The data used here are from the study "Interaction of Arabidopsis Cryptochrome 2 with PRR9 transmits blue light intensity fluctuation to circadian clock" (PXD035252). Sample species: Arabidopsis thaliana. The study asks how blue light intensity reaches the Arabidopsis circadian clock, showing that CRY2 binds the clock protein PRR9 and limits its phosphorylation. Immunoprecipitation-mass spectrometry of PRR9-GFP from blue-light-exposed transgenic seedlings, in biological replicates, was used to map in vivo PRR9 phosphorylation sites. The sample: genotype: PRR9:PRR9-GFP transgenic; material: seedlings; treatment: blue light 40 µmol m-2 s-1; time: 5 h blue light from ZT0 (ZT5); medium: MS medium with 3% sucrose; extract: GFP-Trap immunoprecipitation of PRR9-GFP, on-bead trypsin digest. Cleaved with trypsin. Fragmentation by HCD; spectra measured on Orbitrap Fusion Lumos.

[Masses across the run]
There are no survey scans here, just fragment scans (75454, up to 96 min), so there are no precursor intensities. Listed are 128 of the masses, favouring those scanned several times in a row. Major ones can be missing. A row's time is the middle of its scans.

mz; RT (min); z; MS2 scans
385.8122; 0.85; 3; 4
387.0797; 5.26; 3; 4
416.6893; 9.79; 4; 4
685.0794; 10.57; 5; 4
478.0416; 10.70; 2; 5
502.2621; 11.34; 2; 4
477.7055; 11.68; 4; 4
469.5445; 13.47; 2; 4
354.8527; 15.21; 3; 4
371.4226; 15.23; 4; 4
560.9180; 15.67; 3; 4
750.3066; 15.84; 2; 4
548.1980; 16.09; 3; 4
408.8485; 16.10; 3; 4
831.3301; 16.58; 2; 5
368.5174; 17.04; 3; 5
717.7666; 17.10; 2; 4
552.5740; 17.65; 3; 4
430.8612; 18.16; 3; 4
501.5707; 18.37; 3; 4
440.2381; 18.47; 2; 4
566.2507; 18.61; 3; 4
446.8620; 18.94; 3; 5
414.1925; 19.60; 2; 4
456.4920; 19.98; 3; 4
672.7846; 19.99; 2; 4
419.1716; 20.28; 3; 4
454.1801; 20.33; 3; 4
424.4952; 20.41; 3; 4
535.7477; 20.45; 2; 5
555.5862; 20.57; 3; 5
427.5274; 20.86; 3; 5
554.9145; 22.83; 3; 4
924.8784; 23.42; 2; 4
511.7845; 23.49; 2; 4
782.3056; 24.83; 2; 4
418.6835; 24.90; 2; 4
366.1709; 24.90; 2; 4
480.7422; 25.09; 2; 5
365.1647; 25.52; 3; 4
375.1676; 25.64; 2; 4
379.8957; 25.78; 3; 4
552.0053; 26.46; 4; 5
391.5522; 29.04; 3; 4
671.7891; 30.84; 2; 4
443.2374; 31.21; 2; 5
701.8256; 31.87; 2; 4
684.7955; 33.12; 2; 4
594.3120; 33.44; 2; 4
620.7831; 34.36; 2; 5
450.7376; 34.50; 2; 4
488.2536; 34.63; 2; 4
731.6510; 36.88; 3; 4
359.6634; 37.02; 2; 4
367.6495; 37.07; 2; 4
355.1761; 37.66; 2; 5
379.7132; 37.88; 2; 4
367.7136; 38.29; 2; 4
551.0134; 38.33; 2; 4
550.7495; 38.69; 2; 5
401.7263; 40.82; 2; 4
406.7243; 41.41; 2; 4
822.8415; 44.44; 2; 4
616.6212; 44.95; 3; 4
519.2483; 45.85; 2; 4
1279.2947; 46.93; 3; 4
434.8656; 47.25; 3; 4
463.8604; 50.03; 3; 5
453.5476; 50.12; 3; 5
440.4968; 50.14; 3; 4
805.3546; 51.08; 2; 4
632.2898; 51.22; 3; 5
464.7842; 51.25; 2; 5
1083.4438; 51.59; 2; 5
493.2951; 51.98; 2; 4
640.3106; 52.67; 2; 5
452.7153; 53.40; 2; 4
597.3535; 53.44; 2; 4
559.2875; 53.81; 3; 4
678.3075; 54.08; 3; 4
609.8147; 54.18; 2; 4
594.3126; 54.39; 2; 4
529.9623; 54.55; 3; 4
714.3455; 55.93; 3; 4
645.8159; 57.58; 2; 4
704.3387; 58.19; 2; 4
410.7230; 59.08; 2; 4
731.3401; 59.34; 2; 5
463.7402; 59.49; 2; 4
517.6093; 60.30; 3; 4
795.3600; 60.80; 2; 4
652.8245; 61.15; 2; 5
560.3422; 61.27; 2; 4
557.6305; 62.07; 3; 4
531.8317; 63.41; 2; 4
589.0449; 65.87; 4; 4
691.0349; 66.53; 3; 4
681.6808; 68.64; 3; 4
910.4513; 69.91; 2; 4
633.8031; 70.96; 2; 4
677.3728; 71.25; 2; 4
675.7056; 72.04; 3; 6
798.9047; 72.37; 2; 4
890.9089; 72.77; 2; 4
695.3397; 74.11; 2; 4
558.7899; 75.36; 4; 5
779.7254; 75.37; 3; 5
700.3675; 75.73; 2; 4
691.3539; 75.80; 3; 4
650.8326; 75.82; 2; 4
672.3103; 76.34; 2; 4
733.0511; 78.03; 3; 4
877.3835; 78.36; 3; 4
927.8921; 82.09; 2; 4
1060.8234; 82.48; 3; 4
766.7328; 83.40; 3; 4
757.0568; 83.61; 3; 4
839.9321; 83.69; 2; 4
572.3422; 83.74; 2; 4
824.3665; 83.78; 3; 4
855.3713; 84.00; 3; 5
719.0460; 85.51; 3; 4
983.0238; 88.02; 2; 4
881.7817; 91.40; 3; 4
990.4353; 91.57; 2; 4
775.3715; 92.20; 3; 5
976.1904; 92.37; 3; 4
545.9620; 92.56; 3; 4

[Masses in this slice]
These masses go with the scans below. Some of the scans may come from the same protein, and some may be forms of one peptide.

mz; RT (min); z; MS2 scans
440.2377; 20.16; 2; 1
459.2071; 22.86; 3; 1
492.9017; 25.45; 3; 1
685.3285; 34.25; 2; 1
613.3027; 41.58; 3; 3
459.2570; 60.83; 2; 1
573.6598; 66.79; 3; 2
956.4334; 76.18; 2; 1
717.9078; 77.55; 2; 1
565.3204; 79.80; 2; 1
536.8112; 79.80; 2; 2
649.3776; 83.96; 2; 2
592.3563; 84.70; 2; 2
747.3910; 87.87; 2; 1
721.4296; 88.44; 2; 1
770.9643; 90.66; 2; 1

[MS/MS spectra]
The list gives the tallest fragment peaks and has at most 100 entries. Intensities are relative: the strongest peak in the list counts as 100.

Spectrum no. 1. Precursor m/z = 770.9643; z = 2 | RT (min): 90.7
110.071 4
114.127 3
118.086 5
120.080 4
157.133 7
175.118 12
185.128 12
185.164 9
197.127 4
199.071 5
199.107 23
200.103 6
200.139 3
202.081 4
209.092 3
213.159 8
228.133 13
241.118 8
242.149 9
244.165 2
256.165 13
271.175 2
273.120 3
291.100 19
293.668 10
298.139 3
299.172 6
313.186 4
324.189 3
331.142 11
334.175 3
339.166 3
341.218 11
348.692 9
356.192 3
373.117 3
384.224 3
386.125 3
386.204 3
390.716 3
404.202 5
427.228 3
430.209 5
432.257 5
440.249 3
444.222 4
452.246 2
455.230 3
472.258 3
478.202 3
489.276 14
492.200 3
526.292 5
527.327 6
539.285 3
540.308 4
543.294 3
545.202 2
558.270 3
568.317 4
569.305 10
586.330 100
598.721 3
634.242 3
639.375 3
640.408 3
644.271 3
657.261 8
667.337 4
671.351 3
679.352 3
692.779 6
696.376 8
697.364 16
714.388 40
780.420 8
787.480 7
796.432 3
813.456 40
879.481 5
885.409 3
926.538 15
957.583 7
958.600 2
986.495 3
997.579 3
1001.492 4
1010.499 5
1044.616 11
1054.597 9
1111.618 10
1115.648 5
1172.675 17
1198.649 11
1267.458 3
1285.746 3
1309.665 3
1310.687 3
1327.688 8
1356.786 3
Fragment annotation: 118.086 y1 | 120.080 F immonium | 157.133 a2 | 185.128 b2 | 256.165 b3 | 527.327 y5 | 640.408 y6 | 787.480 y7 | 957.583 y9 | 1044.616 y10 | 1115.648 y11 | 1172.675 y12 | 1285.746 y13 | 1356.786 y14
ID: ALALGASGIFIGRPVV (confidence 0.90)

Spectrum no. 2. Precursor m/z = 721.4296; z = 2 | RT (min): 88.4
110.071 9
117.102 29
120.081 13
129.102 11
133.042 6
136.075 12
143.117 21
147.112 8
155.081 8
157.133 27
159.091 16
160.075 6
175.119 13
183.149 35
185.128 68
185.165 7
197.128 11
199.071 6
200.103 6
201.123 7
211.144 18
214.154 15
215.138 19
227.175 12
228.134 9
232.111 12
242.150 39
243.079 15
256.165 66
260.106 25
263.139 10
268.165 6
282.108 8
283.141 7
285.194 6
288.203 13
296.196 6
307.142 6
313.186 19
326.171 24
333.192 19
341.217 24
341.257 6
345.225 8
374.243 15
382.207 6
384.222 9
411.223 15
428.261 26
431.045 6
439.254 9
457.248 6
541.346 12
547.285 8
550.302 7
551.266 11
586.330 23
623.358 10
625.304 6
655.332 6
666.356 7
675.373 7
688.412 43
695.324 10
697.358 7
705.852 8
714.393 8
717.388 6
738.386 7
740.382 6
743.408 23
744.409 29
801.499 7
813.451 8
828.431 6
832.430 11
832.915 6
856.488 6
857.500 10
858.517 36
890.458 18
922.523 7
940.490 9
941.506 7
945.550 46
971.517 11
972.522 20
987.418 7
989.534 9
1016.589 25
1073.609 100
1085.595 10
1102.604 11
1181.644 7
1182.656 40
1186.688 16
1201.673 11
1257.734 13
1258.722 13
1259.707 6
Against scan 1, this peptide measures about 99.07 Da lighter. Shared peaks include scan 1's b2 and b3. Moved by the same mass: that scan's y5 to 428.261 (y4 here), y6 to 541.346 (y5 here), y7 to 688.412 (y6 here), y9 to 858.517 (y8 here), y10 to 945.550 (y9 here).
Fragment annotation: 120.081 F immonium | 157.133 a2 | 185.128 b2 | 197.128 y2-H2O | 215.138 y2 | 242.150 int ALG | 256.165 b3 | 313.186 int ALGA | 374.243 int IFI | 428.261 y4 | 541.346 y5 | 688.412 y6 | 801.499 y7 | 858.517 y8 | 945.550 y9 | 1016.589 y10 | 1073.609 y11 | 1186.688 y12 | 1257.734 y13
ID: ALALGASGIFIGRPV (confidence 0.99)

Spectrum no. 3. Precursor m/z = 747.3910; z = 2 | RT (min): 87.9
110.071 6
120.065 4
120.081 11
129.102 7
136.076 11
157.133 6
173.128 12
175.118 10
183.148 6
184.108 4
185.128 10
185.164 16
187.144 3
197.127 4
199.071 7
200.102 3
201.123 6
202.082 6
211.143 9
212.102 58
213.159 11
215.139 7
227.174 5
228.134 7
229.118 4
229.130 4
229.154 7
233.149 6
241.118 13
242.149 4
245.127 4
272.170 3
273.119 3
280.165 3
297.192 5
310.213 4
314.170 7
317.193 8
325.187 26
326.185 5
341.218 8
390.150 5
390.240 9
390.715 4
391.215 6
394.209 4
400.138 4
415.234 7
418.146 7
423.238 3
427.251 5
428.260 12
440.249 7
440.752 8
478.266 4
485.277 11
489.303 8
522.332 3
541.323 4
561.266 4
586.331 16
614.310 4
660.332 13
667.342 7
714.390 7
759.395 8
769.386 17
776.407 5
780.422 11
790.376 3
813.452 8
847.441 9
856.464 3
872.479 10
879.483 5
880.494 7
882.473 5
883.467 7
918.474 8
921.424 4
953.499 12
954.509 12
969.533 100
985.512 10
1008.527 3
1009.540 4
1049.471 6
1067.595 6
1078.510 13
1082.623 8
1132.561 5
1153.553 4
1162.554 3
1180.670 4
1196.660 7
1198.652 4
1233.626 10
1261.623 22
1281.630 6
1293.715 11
Fragment annotation: 120.065 y1 | 120.081 F immonium | 185.164 a2 | 213.159 b2 | 215.139 y2-H2O | 233.149 y2 | 341.218 b3 | 856.464 b7 | 985.512 b8 | 1153.553 y9 | 1233.626 a10 | 1261.623 b10
ID: VLQMLRDEFELT (confidence 0.75) / something else (confidence 0.25)

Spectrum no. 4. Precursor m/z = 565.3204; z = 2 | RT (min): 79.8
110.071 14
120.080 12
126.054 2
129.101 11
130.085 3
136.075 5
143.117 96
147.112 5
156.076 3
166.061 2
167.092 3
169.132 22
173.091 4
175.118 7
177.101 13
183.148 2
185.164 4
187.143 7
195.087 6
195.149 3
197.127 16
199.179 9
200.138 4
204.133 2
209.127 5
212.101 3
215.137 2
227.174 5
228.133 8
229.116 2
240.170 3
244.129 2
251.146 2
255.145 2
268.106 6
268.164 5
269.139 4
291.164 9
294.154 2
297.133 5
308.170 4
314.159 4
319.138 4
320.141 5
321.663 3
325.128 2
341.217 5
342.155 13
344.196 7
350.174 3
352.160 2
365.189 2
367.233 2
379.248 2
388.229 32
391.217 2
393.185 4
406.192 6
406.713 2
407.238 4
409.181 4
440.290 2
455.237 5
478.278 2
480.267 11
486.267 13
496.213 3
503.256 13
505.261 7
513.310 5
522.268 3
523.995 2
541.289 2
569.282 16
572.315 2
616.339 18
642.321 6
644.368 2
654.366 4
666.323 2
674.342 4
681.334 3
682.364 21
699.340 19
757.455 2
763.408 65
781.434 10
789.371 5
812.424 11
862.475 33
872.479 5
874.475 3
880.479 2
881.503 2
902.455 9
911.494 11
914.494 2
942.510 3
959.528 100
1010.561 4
Fragment annotation: 120.080 F immonium | 143.117 a1 | 169.132 int PV-CO | 175.118 y1 | 197.127 int PV | 229.116 int LD | 240.170 a2 | 268.164 b2 | 344.196 int PVF | 367.233 b3 | 388.229 y4 | 480.267 y9^2 | 503.256 y5 | 616.339 y6 | 763.408 y7 | 862.475 y8 | 959.528 y9
ID: [Carbamidomethyl]-IPVFLDGGVR (confidence 0.85) / something else (confidence 0.15)

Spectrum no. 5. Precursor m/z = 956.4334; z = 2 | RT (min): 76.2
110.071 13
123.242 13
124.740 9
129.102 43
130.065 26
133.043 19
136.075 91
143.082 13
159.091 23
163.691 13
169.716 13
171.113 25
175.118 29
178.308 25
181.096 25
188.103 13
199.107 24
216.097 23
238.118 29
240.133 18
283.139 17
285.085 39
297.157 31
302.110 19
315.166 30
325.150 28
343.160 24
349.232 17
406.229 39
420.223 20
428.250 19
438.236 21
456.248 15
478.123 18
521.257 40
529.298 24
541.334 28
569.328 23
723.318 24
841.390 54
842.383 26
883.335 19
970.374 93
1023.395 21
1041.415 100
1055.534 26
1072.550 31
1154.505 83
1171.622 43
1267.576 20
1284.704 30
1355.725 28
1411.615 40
Fragment annotation: 129.102 y1-H2O | 133.043 C(cam) immonium | 159.091 W immonium | 302.110 b2 | 343.160 int PTGS | 406.229 y4 | 478.123 int C[Carbamidomethyl]SDD | 521.257 y5 | 569.328 int PTGSLL | 723.318 y7 | 883.335 y8 | 970.374 y9 | 1023.395 y10-H2O | 1041.415 y10 | 1154.505 y11 | 1267.576 y12 | 1411.615 y14
ID: WDPTGSLLASC[Carbamidomethyl]SDDSTAK selected as M+1 (confidence 0.90)

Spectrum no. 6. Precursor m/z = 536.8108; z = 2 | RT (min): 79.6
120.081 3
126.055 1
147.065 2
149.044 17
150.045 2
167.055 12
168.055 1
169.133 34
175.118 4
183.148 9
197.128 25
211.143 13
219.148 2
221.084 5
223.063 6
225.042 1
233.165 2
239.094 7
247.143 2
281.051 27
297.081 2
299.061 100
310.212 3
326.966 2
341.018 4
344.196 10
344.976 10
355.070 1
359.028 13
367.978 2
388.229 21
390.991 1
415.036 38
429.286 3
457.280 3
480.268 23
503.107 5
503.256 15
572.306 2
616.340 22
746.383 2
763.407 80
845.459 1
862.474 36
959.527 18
Relative to scan 4, this peptide measures about 57.02 Da lighter. The peaks in common include that scan's y1, y4, y5, y6, y7, y8, y9 and y9^2. Moved by the same mass: scan 4's b2 to 211.143, b3 to 310.212.
Fragment annotation: 120.081 F immonium | 169.133 int PV-CO | 175.118 y1 | 183.148 a2 | 197.128 int PV | 211.143 b2 | 219.148 int VF-CO | 247.143 int VF | 310.212 b3 | 344.196 int PVF | 388.229 y4 | 429.286 a4 | 457.280 b4 | 480.268 y9^2 | 503.256 y5 | 572.306 int PVFLD | 616.340 y6 | 746.383 y7-NH3 | 763.407 y7 | 862.474 y8 | 959.527 y9
ID: IPVFLDGGVR (confidence 0.99)

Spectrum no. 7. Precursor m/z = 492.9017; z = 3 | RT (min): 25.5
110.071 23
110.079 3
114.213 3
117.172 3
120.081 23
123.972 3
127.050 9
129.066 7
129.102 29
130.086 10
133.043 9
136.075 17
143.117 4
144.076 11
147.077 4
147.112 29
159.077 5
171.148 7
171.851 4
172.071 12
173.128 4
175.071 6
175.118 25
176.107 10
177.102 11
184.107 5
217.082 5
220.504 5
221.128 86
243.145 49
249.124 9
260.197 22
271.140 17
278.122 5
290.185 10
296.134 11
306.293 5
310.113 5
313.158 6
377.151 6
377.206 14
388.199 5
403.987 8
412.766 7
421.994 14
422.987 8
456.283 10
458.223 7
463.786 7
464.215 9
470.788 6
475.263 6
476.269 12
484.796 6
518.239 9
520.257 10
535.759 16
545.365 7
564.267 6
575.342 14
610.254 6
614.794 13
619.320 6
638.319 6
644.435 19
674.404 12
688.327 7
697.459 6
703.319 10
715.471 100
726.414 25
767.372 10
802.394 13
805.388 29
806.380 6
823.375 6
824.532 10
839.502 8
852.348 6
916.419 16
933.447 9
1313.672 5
Fragment annotation: 110.071 H immonium | 120.081 F immonium | 129.102 y1-H2O | 130.086 y1-NH3 | 133.043 C(cam) immonium | 147.112 y1 | 221.128 a2 | 249.124 b2 | 296.134 int TGH | 388.199 y3-H2O | 458.223 y8-H2O^2 | 520.257 y4 | 535.759 y9^2 | 564.267 y10^2 | 614.794 y11^2 | 619.320 y5 | 688.327 y12^2 | 805.388 y7 | 916.419 y8-NH3 | 933.447 y8
ID: TFTGHQGEVNC[Carbamidomethyl]VK (confidence 0.99)

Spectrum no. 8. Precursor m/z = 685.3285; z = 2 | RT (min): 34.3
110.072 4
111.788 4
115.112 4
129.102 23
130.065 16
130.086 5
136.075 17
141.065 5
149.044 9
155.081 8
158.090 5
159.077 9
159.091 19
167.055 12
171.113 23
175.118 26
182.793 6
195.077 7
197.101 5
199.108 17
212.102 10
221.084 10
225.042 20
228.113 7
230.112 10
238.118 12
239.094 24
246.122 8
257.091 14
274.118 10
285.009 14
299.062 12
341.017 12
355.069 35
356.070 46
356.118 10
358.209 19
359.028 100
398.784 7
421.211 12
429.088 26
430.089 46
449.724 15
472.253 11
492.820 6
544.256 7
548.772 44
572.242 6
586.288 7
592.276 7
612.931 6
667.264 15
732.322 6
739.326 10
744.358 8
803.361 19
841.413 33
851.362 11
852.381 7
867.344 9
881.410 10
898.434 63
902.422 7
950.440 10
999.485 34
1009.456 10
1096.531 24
Fragment annotation: 129.102 y1-H2O | 130.086 y1-NH3 | 159.091 W immonium | 212.102 int GPG | 246.122 a2 | 274.118 b2 | 358.209 y3 | 421.211 y8^2 | 449.724 y9^2 | 472.253 y4 | 548.772 y11^2 | 586.288 y5 | 744.358 y7 | 841.413 y8 | 881.410 y9-NH3 | 898.434 y9 | 999.485 y10 | 1096.531 y11
ID: WSPTGPGTNNPNK (confidence 0.99)

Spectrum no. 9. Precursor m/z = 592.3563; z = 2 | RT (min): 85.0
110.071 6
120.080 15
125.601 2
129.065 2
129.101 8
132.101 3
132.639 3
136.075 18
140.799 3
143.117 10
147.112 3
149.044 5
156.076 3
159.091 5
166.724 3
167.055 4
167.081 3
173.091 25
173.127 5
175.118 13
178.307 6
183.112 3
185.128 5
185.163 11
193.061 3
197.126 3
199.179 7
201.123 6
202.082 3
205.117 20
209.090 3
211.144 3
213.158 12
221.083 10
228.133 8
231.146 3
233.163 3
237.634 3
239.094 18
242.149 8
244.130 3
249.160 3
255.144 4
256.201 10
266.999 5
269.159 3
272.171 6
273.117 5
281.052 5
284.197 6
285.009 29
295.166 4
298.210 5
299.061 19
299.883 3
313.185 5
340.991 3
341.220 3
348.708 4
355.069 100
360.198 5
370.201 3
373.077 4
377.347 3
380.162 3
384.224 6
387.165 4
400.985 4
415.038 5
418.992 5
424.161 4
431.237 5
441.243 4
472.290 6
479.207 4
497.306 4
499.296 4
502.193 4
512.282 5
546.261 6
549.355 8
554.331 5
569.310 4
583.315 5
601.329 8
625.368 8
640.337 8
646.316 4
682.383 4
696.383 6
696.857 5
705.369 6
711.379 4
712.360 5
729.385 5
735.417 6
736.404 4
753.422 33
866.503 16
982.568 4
Fragment annotation: 185.128 b2 | 205.117 y2 | 298.210 b3 | 497.306 b5 | 554.331 b6 | 625.368 b7 | 735.417 b9-H2O | 736.404 b9-NH3 | 753.422 b9 | 866.503 b10
ID: IAIQAGAAGIIVS (confidence 0.99)

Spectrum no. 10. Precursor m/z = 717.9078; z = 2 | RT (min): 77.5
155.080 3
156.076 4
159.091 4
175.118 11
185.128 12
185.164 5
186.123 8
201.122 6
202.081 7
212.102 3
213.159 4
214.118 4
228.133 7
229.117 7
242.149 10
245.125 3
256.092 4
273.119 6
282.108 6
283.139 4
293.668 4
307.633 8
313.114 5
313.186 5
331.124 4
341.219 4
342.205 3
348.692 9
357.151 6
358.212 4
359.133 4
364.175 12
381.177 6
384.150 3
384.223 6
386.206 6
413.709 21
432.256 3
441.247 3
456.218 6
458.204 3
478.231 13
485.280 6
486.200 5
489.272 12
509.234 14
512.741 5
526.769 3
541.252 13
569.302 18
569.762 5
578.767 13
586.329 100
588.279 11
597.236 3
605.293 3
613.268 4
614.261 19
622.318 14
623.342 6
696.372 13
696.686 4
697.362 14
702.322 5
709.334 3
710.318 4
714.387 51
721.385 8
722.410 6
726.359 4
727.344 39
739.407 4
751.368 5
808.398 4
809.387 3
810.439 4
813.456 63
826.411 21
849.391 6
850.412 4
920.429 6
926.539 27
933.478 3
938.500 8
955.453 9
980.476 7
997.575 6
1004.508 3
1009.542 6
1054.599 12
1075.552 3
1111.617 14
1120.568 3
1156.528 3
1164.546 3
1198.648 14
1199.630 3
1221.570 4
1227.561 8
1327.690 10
Fragment annotation: 156.076 y1 | 185.128 b2 | 357.151 y3 | 441.247 y9^2 | 456.218 y4 | 569.302 y5 | 739.407 y7 | 810.439 y8 | 938.500 y10 | 1009.542 y11 | 1120.568 y12-NH3
ID: IAIQAGAAGIIVSNH (confidence 0.90)

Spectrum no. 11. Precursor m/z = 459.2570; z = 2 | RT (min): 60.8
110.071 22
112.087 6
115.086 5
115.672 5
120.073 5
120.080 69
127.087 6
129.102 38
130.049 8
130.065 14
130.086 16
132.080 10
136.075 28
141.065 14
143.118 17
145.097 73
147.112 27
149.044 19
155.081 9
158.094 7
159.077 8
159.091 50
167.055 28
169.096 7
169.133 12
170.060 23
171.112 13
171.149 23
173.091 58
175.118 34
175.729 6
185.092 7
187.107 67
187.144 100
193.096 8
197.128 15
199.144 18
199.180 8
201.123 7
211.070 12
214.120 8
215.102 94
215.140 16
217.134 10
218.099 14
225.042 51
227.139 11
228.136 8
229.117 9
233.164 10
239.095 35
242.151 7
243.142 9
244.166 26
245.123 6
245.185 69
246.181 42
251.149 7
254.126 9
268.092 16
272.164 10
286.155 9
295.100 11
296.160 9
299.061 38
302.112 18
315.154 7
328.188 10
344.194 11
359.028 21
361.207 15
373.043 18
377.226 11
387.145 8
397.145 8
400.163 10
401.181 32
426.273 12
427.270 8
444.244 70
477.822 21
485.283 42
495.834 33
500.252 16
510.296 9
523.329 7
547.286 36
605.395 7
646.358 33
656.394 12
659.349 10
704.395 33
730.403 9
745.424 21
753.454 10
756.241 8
Fragment annotation: 129.102 y1-H2O | 130.086 y1-NH3 | 145.097 a2 | 147.112 y1 | 155.081 b2-H2O | 159.091 W immonium | 173.091 b2 | 244.166 a3 | 246.181 y2 | 272.164 b3 | 361.207 y3 | 401.181 int VWD | 500.252 int VVWD | 547.286 y4 | 646.358 y5 | 745.424 y6
ID: TAVVWDVK (confidence 0.99)

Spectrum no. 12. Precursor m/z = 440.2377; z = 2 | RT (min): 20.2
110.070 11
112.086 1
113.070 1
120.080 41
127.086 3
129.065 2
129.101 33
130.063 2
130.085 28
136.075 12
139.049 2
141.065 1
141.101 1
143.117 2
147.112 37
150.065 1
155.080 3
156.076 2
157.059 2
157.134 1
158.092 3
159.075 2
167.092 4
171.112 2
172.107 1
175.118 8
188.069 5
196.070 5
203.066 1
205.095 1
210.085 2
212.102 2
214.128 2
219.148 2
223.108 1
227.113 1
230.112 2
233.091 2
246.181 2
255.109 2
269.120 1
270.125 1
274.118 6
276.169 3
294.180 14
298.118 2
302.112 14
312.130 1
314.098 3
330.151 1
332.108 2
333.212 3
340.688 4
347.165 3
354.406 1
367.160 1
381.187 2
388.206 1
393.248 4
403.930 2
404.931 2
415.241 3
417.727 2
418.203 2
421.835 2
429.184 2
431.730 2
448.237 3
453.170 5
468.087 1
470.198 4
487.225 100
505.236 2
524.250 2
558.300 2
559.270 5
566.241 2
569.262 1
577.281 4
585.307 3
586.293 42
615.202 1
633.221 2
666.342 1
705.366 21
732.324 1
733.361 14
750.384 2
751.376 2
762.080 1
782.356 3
Fragment annotation: no assignments
ID: no confident match

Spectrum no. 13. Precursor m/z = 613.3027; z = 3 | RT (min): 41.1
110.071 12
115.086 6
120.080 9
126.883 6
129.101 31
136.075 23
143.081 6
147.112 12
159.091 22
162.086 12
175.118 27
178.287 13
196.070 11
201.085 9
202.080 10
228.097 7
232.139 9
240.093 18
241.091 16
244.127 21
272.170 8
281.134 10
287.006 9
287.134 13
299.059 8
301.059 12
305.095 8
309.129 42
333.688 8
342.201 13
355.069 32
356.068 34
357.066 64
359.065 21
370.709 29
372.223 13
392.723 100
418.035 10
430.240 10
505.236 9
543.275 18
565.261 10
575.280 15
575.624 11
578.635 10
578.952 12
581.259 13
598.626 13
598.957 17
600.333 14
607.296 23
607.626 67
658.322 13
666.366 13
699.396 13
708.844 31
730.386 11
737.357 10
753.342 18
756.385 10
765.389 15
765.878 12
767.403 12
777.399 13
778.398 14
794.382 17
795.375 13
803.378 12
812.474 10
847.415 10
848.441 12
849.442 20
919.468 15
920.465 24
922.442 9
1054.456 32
Fragment annotation: 110.071 H immonium | 159.091 W immonium | 175.118 y1 | 281.134 a2 | 309.129 b2 | 333.688 y6-NH3^2 | 342.201 y6^2 | 392.723 y7^2 | 430.240 y4 | 543.275 y9^2 | 607.296 p-H2O^3 | 607.626 p-NH3^3 | 658.322 y11^2 | 666.366 y6-NH3 | 708.844 y12^2 | 753.342 b6 | 756.385 y13-H2O^2 | 765.389 y13^2 | 767.403 y7-NH3 | 1054.456 b8
ID: [Carbamidomethyl]-NHITTEWDTPRPSAR (confidence 0.40) / NH[Carbamidomethyl]ITTEWDTPRPSAR (confidence 0.30) / something else (confidence 0.30)
These differ only in where the modification sits.

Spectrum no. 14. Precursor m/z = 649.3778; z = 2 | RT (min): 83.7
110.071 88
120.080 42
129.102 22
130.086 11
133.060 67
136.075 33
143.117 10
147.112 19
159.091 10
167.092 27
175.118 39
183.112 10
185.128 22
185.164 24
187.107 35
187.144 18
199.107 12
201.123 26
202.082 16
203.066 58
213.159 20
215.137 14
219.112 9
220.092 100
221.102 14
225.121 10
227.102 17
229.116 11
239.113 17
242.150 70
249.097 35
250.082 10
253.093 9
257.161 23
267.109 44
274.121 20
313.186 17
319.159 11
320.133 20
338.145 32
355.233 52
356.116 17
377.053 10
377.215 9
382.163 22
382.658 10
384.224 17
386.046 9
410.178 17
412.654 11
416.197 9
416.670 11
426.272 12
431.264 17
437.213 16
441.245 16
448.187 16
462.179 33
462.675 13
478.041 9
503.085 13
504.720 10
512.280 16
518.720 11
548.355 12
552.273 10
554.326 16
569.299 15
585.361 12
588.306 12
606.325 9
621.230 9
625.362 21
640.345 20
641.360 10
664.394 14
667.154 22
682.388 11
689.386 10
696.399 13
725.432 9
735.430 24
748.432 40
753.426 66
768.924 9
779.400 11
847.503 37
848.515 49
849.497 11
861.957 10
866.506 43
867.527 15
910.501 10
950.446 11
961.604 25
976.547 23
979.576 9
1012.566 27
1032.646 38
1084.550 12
Against scan 9, this peptide measures about 114.04 Da heavier. Shared peaks include scan 9's b2, b6, b7, b9 and b10. Shifted by that mass: scan 9's y2 to 319.159 (y3 here).
Fragment annotation: 133.060 y1 | 185.128 b2 | 202.082 y2-H2O | 203.066 y2-NH3 | 220.092 y2 | 242.150 int AGI | 313.186 int AIQ | 319.159 y3 | 355.233 int AGII | 384.224 int AIQA | 426.272 b4 | 554.326 b6 | 625.362 b7 | 696.399 b8 | 725.432 a9 | 753.426 b9 | 866.506 b10
ID: IAIQAGAAGIIVSN (confidence 0.99)

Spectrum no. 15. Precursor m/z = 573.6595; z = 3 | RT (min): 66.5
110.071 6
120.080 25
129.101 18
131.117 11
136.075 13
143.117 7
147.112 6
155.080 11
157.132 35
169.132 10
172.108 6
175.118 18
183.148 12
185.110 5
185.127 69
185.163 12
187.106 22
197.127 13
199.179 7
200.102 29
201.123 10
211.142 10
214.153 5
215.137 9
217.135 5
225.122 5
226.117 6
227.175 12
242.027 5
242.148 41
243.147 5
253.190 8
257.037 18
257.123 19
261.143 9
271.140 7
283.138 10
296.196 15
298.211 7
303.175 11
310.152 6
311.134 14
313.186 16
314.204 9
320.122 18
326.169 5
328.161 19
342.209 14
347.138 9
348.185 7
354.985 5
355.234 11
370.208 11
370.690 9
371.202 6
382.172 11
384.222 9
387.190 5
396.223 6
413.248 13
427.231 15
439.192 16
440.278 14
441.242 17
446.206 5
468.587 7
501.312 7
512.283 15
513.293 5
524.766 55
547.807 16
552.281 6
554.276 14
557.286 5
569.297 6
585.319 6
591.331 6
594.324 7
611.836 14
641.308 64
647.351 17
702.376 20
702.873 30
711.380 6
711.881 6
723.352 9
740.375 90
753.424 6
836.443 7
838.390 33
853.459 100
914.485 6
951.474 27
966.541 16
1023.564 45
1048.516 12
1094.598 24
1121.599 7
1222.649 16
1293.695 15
Against scan 10, the neutral mass is about 284.16 Da heavier. Shared peaks include scan 10's b2. Shifted by that mass: that scan's y3 to 641.308 (y6 here), y4 to 740.375 (y7 here), y5 to 853.459 (y8 here), y7 to 1023.564 (y10 here), y8 to 1094.598 (y11 here).
Fragment annotation: 110.071 H immonium | 157.132 a2 | 172.108 int QA-CO | 175.118 y1 | 185.127 b2 | 187.106 int VS | 199.179 int II-CO | 200.102 int QA | 214.153 int IQ-CO | 227.175 int II | 242.148 int IQ | 257.123 int QAG | 271.140 int AGAA | 298.211 b3 | 303.175 y3 | 313.186 int AIQ | 328.161 int QAGA | 355.234 int AGII | 370.208 int IQAG | 370.690 y7^2 | 384.222 int AIQA | 427.231 y8^2 | 512.283 y10^2 | 547.807 y11^2 | 554.276 y5 | 611.836 y13^2 | 641.308 y6 | 647.351 y14^2 | 702.376 y15-H2O^2 | 702.873 y15-NH3^2 | 711.380 y15^2 | 711.881 y15^2 isotope | 723.352 y7-NH3 | 740.375 y7 | 753.424 b9 | 853.459 y8 | 966.541 y9 | 1023.564 y10 | 1094.598 y11 | 1222.649 y13 | 1293.695 y14
ID: IAIQAGAAGIIVSNHGAR (confidence 0.99)
Looks chimeric with: VPLDEFVNSK/2 at m/z 574.30, with 147.112 y1 | 197.127 b2 | 348.185 y3 | 594.324 y5 | 838.390 y7 | 951.474 y8

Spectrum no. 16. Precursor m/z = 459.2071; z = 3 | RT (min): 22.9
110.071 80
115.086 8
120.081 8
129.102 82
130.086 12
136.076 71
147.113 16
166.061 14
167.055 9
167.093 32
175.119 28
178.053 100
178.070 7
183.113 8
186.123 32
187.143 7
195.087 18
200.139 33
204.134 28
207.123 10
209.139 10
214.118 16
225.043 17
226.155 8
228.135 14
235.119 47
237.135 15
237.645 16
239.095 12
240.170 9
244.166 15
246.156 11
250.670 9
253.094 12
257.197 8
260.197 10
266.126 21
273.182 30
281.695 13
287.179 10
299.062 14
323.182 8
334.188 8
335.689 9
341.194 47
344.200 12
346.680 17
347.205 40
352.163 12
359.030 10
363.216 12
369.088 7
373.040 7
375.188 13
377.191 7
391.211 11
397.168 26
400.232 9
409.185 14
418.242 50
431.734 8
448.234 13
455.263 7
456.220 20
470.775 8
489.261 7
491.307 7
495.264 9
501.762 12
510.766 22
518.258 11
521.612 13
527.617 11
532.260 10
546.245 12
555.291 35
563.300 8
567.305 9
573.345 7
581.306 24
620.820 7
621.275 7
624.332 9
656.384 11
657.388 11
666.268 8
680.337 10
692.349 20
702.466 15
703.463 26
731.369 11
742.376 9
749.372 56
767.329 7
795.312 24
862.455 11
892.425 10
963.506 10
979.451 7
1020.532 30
Fragment annotation: 110.071 H immonium | 136.076 Y immonium | 175.119 y1 | 246.156 y2 | 347.205 y3 | 397.168 b3 | 400.232 y4-H2O | 418.242 y4 | 563.300 y5-H2O | 581.306 y5 | 666.268 b6 | 795.312 b7 | 979.451 y9
ID: MAH[Carbamidomethyl]PDGEYATAR (confidence 0.40) / [Carbamidomethyl]-MAHPDGEYATAR (confidence 0.25) / something else (confidence 0.35)
These differ only in where the modification sits.

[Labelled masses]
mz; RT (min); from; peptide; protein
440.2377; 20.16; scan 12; not assigned; -
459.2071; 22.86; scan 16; MAH[Carbamidomethyl]PDGEYATAR (only a guess); GLO1 (or a close relative), if the peptide is right
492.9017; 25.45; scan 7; TFTGHQGEVNC[Carbamidomethyl]VK; HOS15
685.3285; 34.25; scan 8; WSPTGPGTNNPNK; HOS15
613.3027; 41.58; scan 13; [Carbamidomethyl]-NHITTEWDTPRPSAR (only a guess); GLO1, if the peptide is right
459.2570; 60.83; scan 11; TAVVWDVK; HOS15
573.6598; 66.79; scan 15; IAIQAGAAGIIVSNHGAR; GLO1 (or a close relative)
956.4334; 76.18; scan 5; WDPTGSLLASC[Carbamidomethyl]SDDSTAK selected as M+1; HOS15
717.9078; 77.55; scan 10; IAIQAGAAGIIVSNH; GLO1 (or a close relative)
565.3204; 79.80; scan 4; [Carbamidomethyl]-IPVFLDGGVR; GLO1 (or a close relative)
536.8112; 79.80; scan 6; IPVFLDGGVR; GLO1 (or a close relative)
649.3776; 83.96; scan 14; IAIQAGAAGIIVSN; GLO1 (or a close relative)
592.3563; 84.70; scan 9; IAIQAGAAGIIVS; GLO1 (or a close relative)
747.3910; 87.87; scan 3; VLQMLRDEFELT (uncertain); GLO1 (or a close relative), if the peptide is right
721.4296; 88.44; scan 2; ALALGASGIFIGRPV; GLO1 (or a close relative)
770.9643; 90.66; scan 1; ALALGASGIFIGRPVV; GLO1 (or a close relative)

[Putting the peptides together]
- Scans 1, 2, 4, 6, 9, 10, 14 and 15: 7 peptides of Glycolate oxidase 1 (GLO1, Q9LRR9). These scans cover residues 240-257, 280-289 and 297-312 of its 367 residues. Each could also come from a close relative. Scans 3, 13 and 16 may belong here too.
- Scans 5, 7, 8 and 11: 4 peptides of WD40 repeat-containing protein HOS15 (HOS15, Q9FN19). These scans cover residues 388-395, 443-473 and 498-510 of its 613 residues.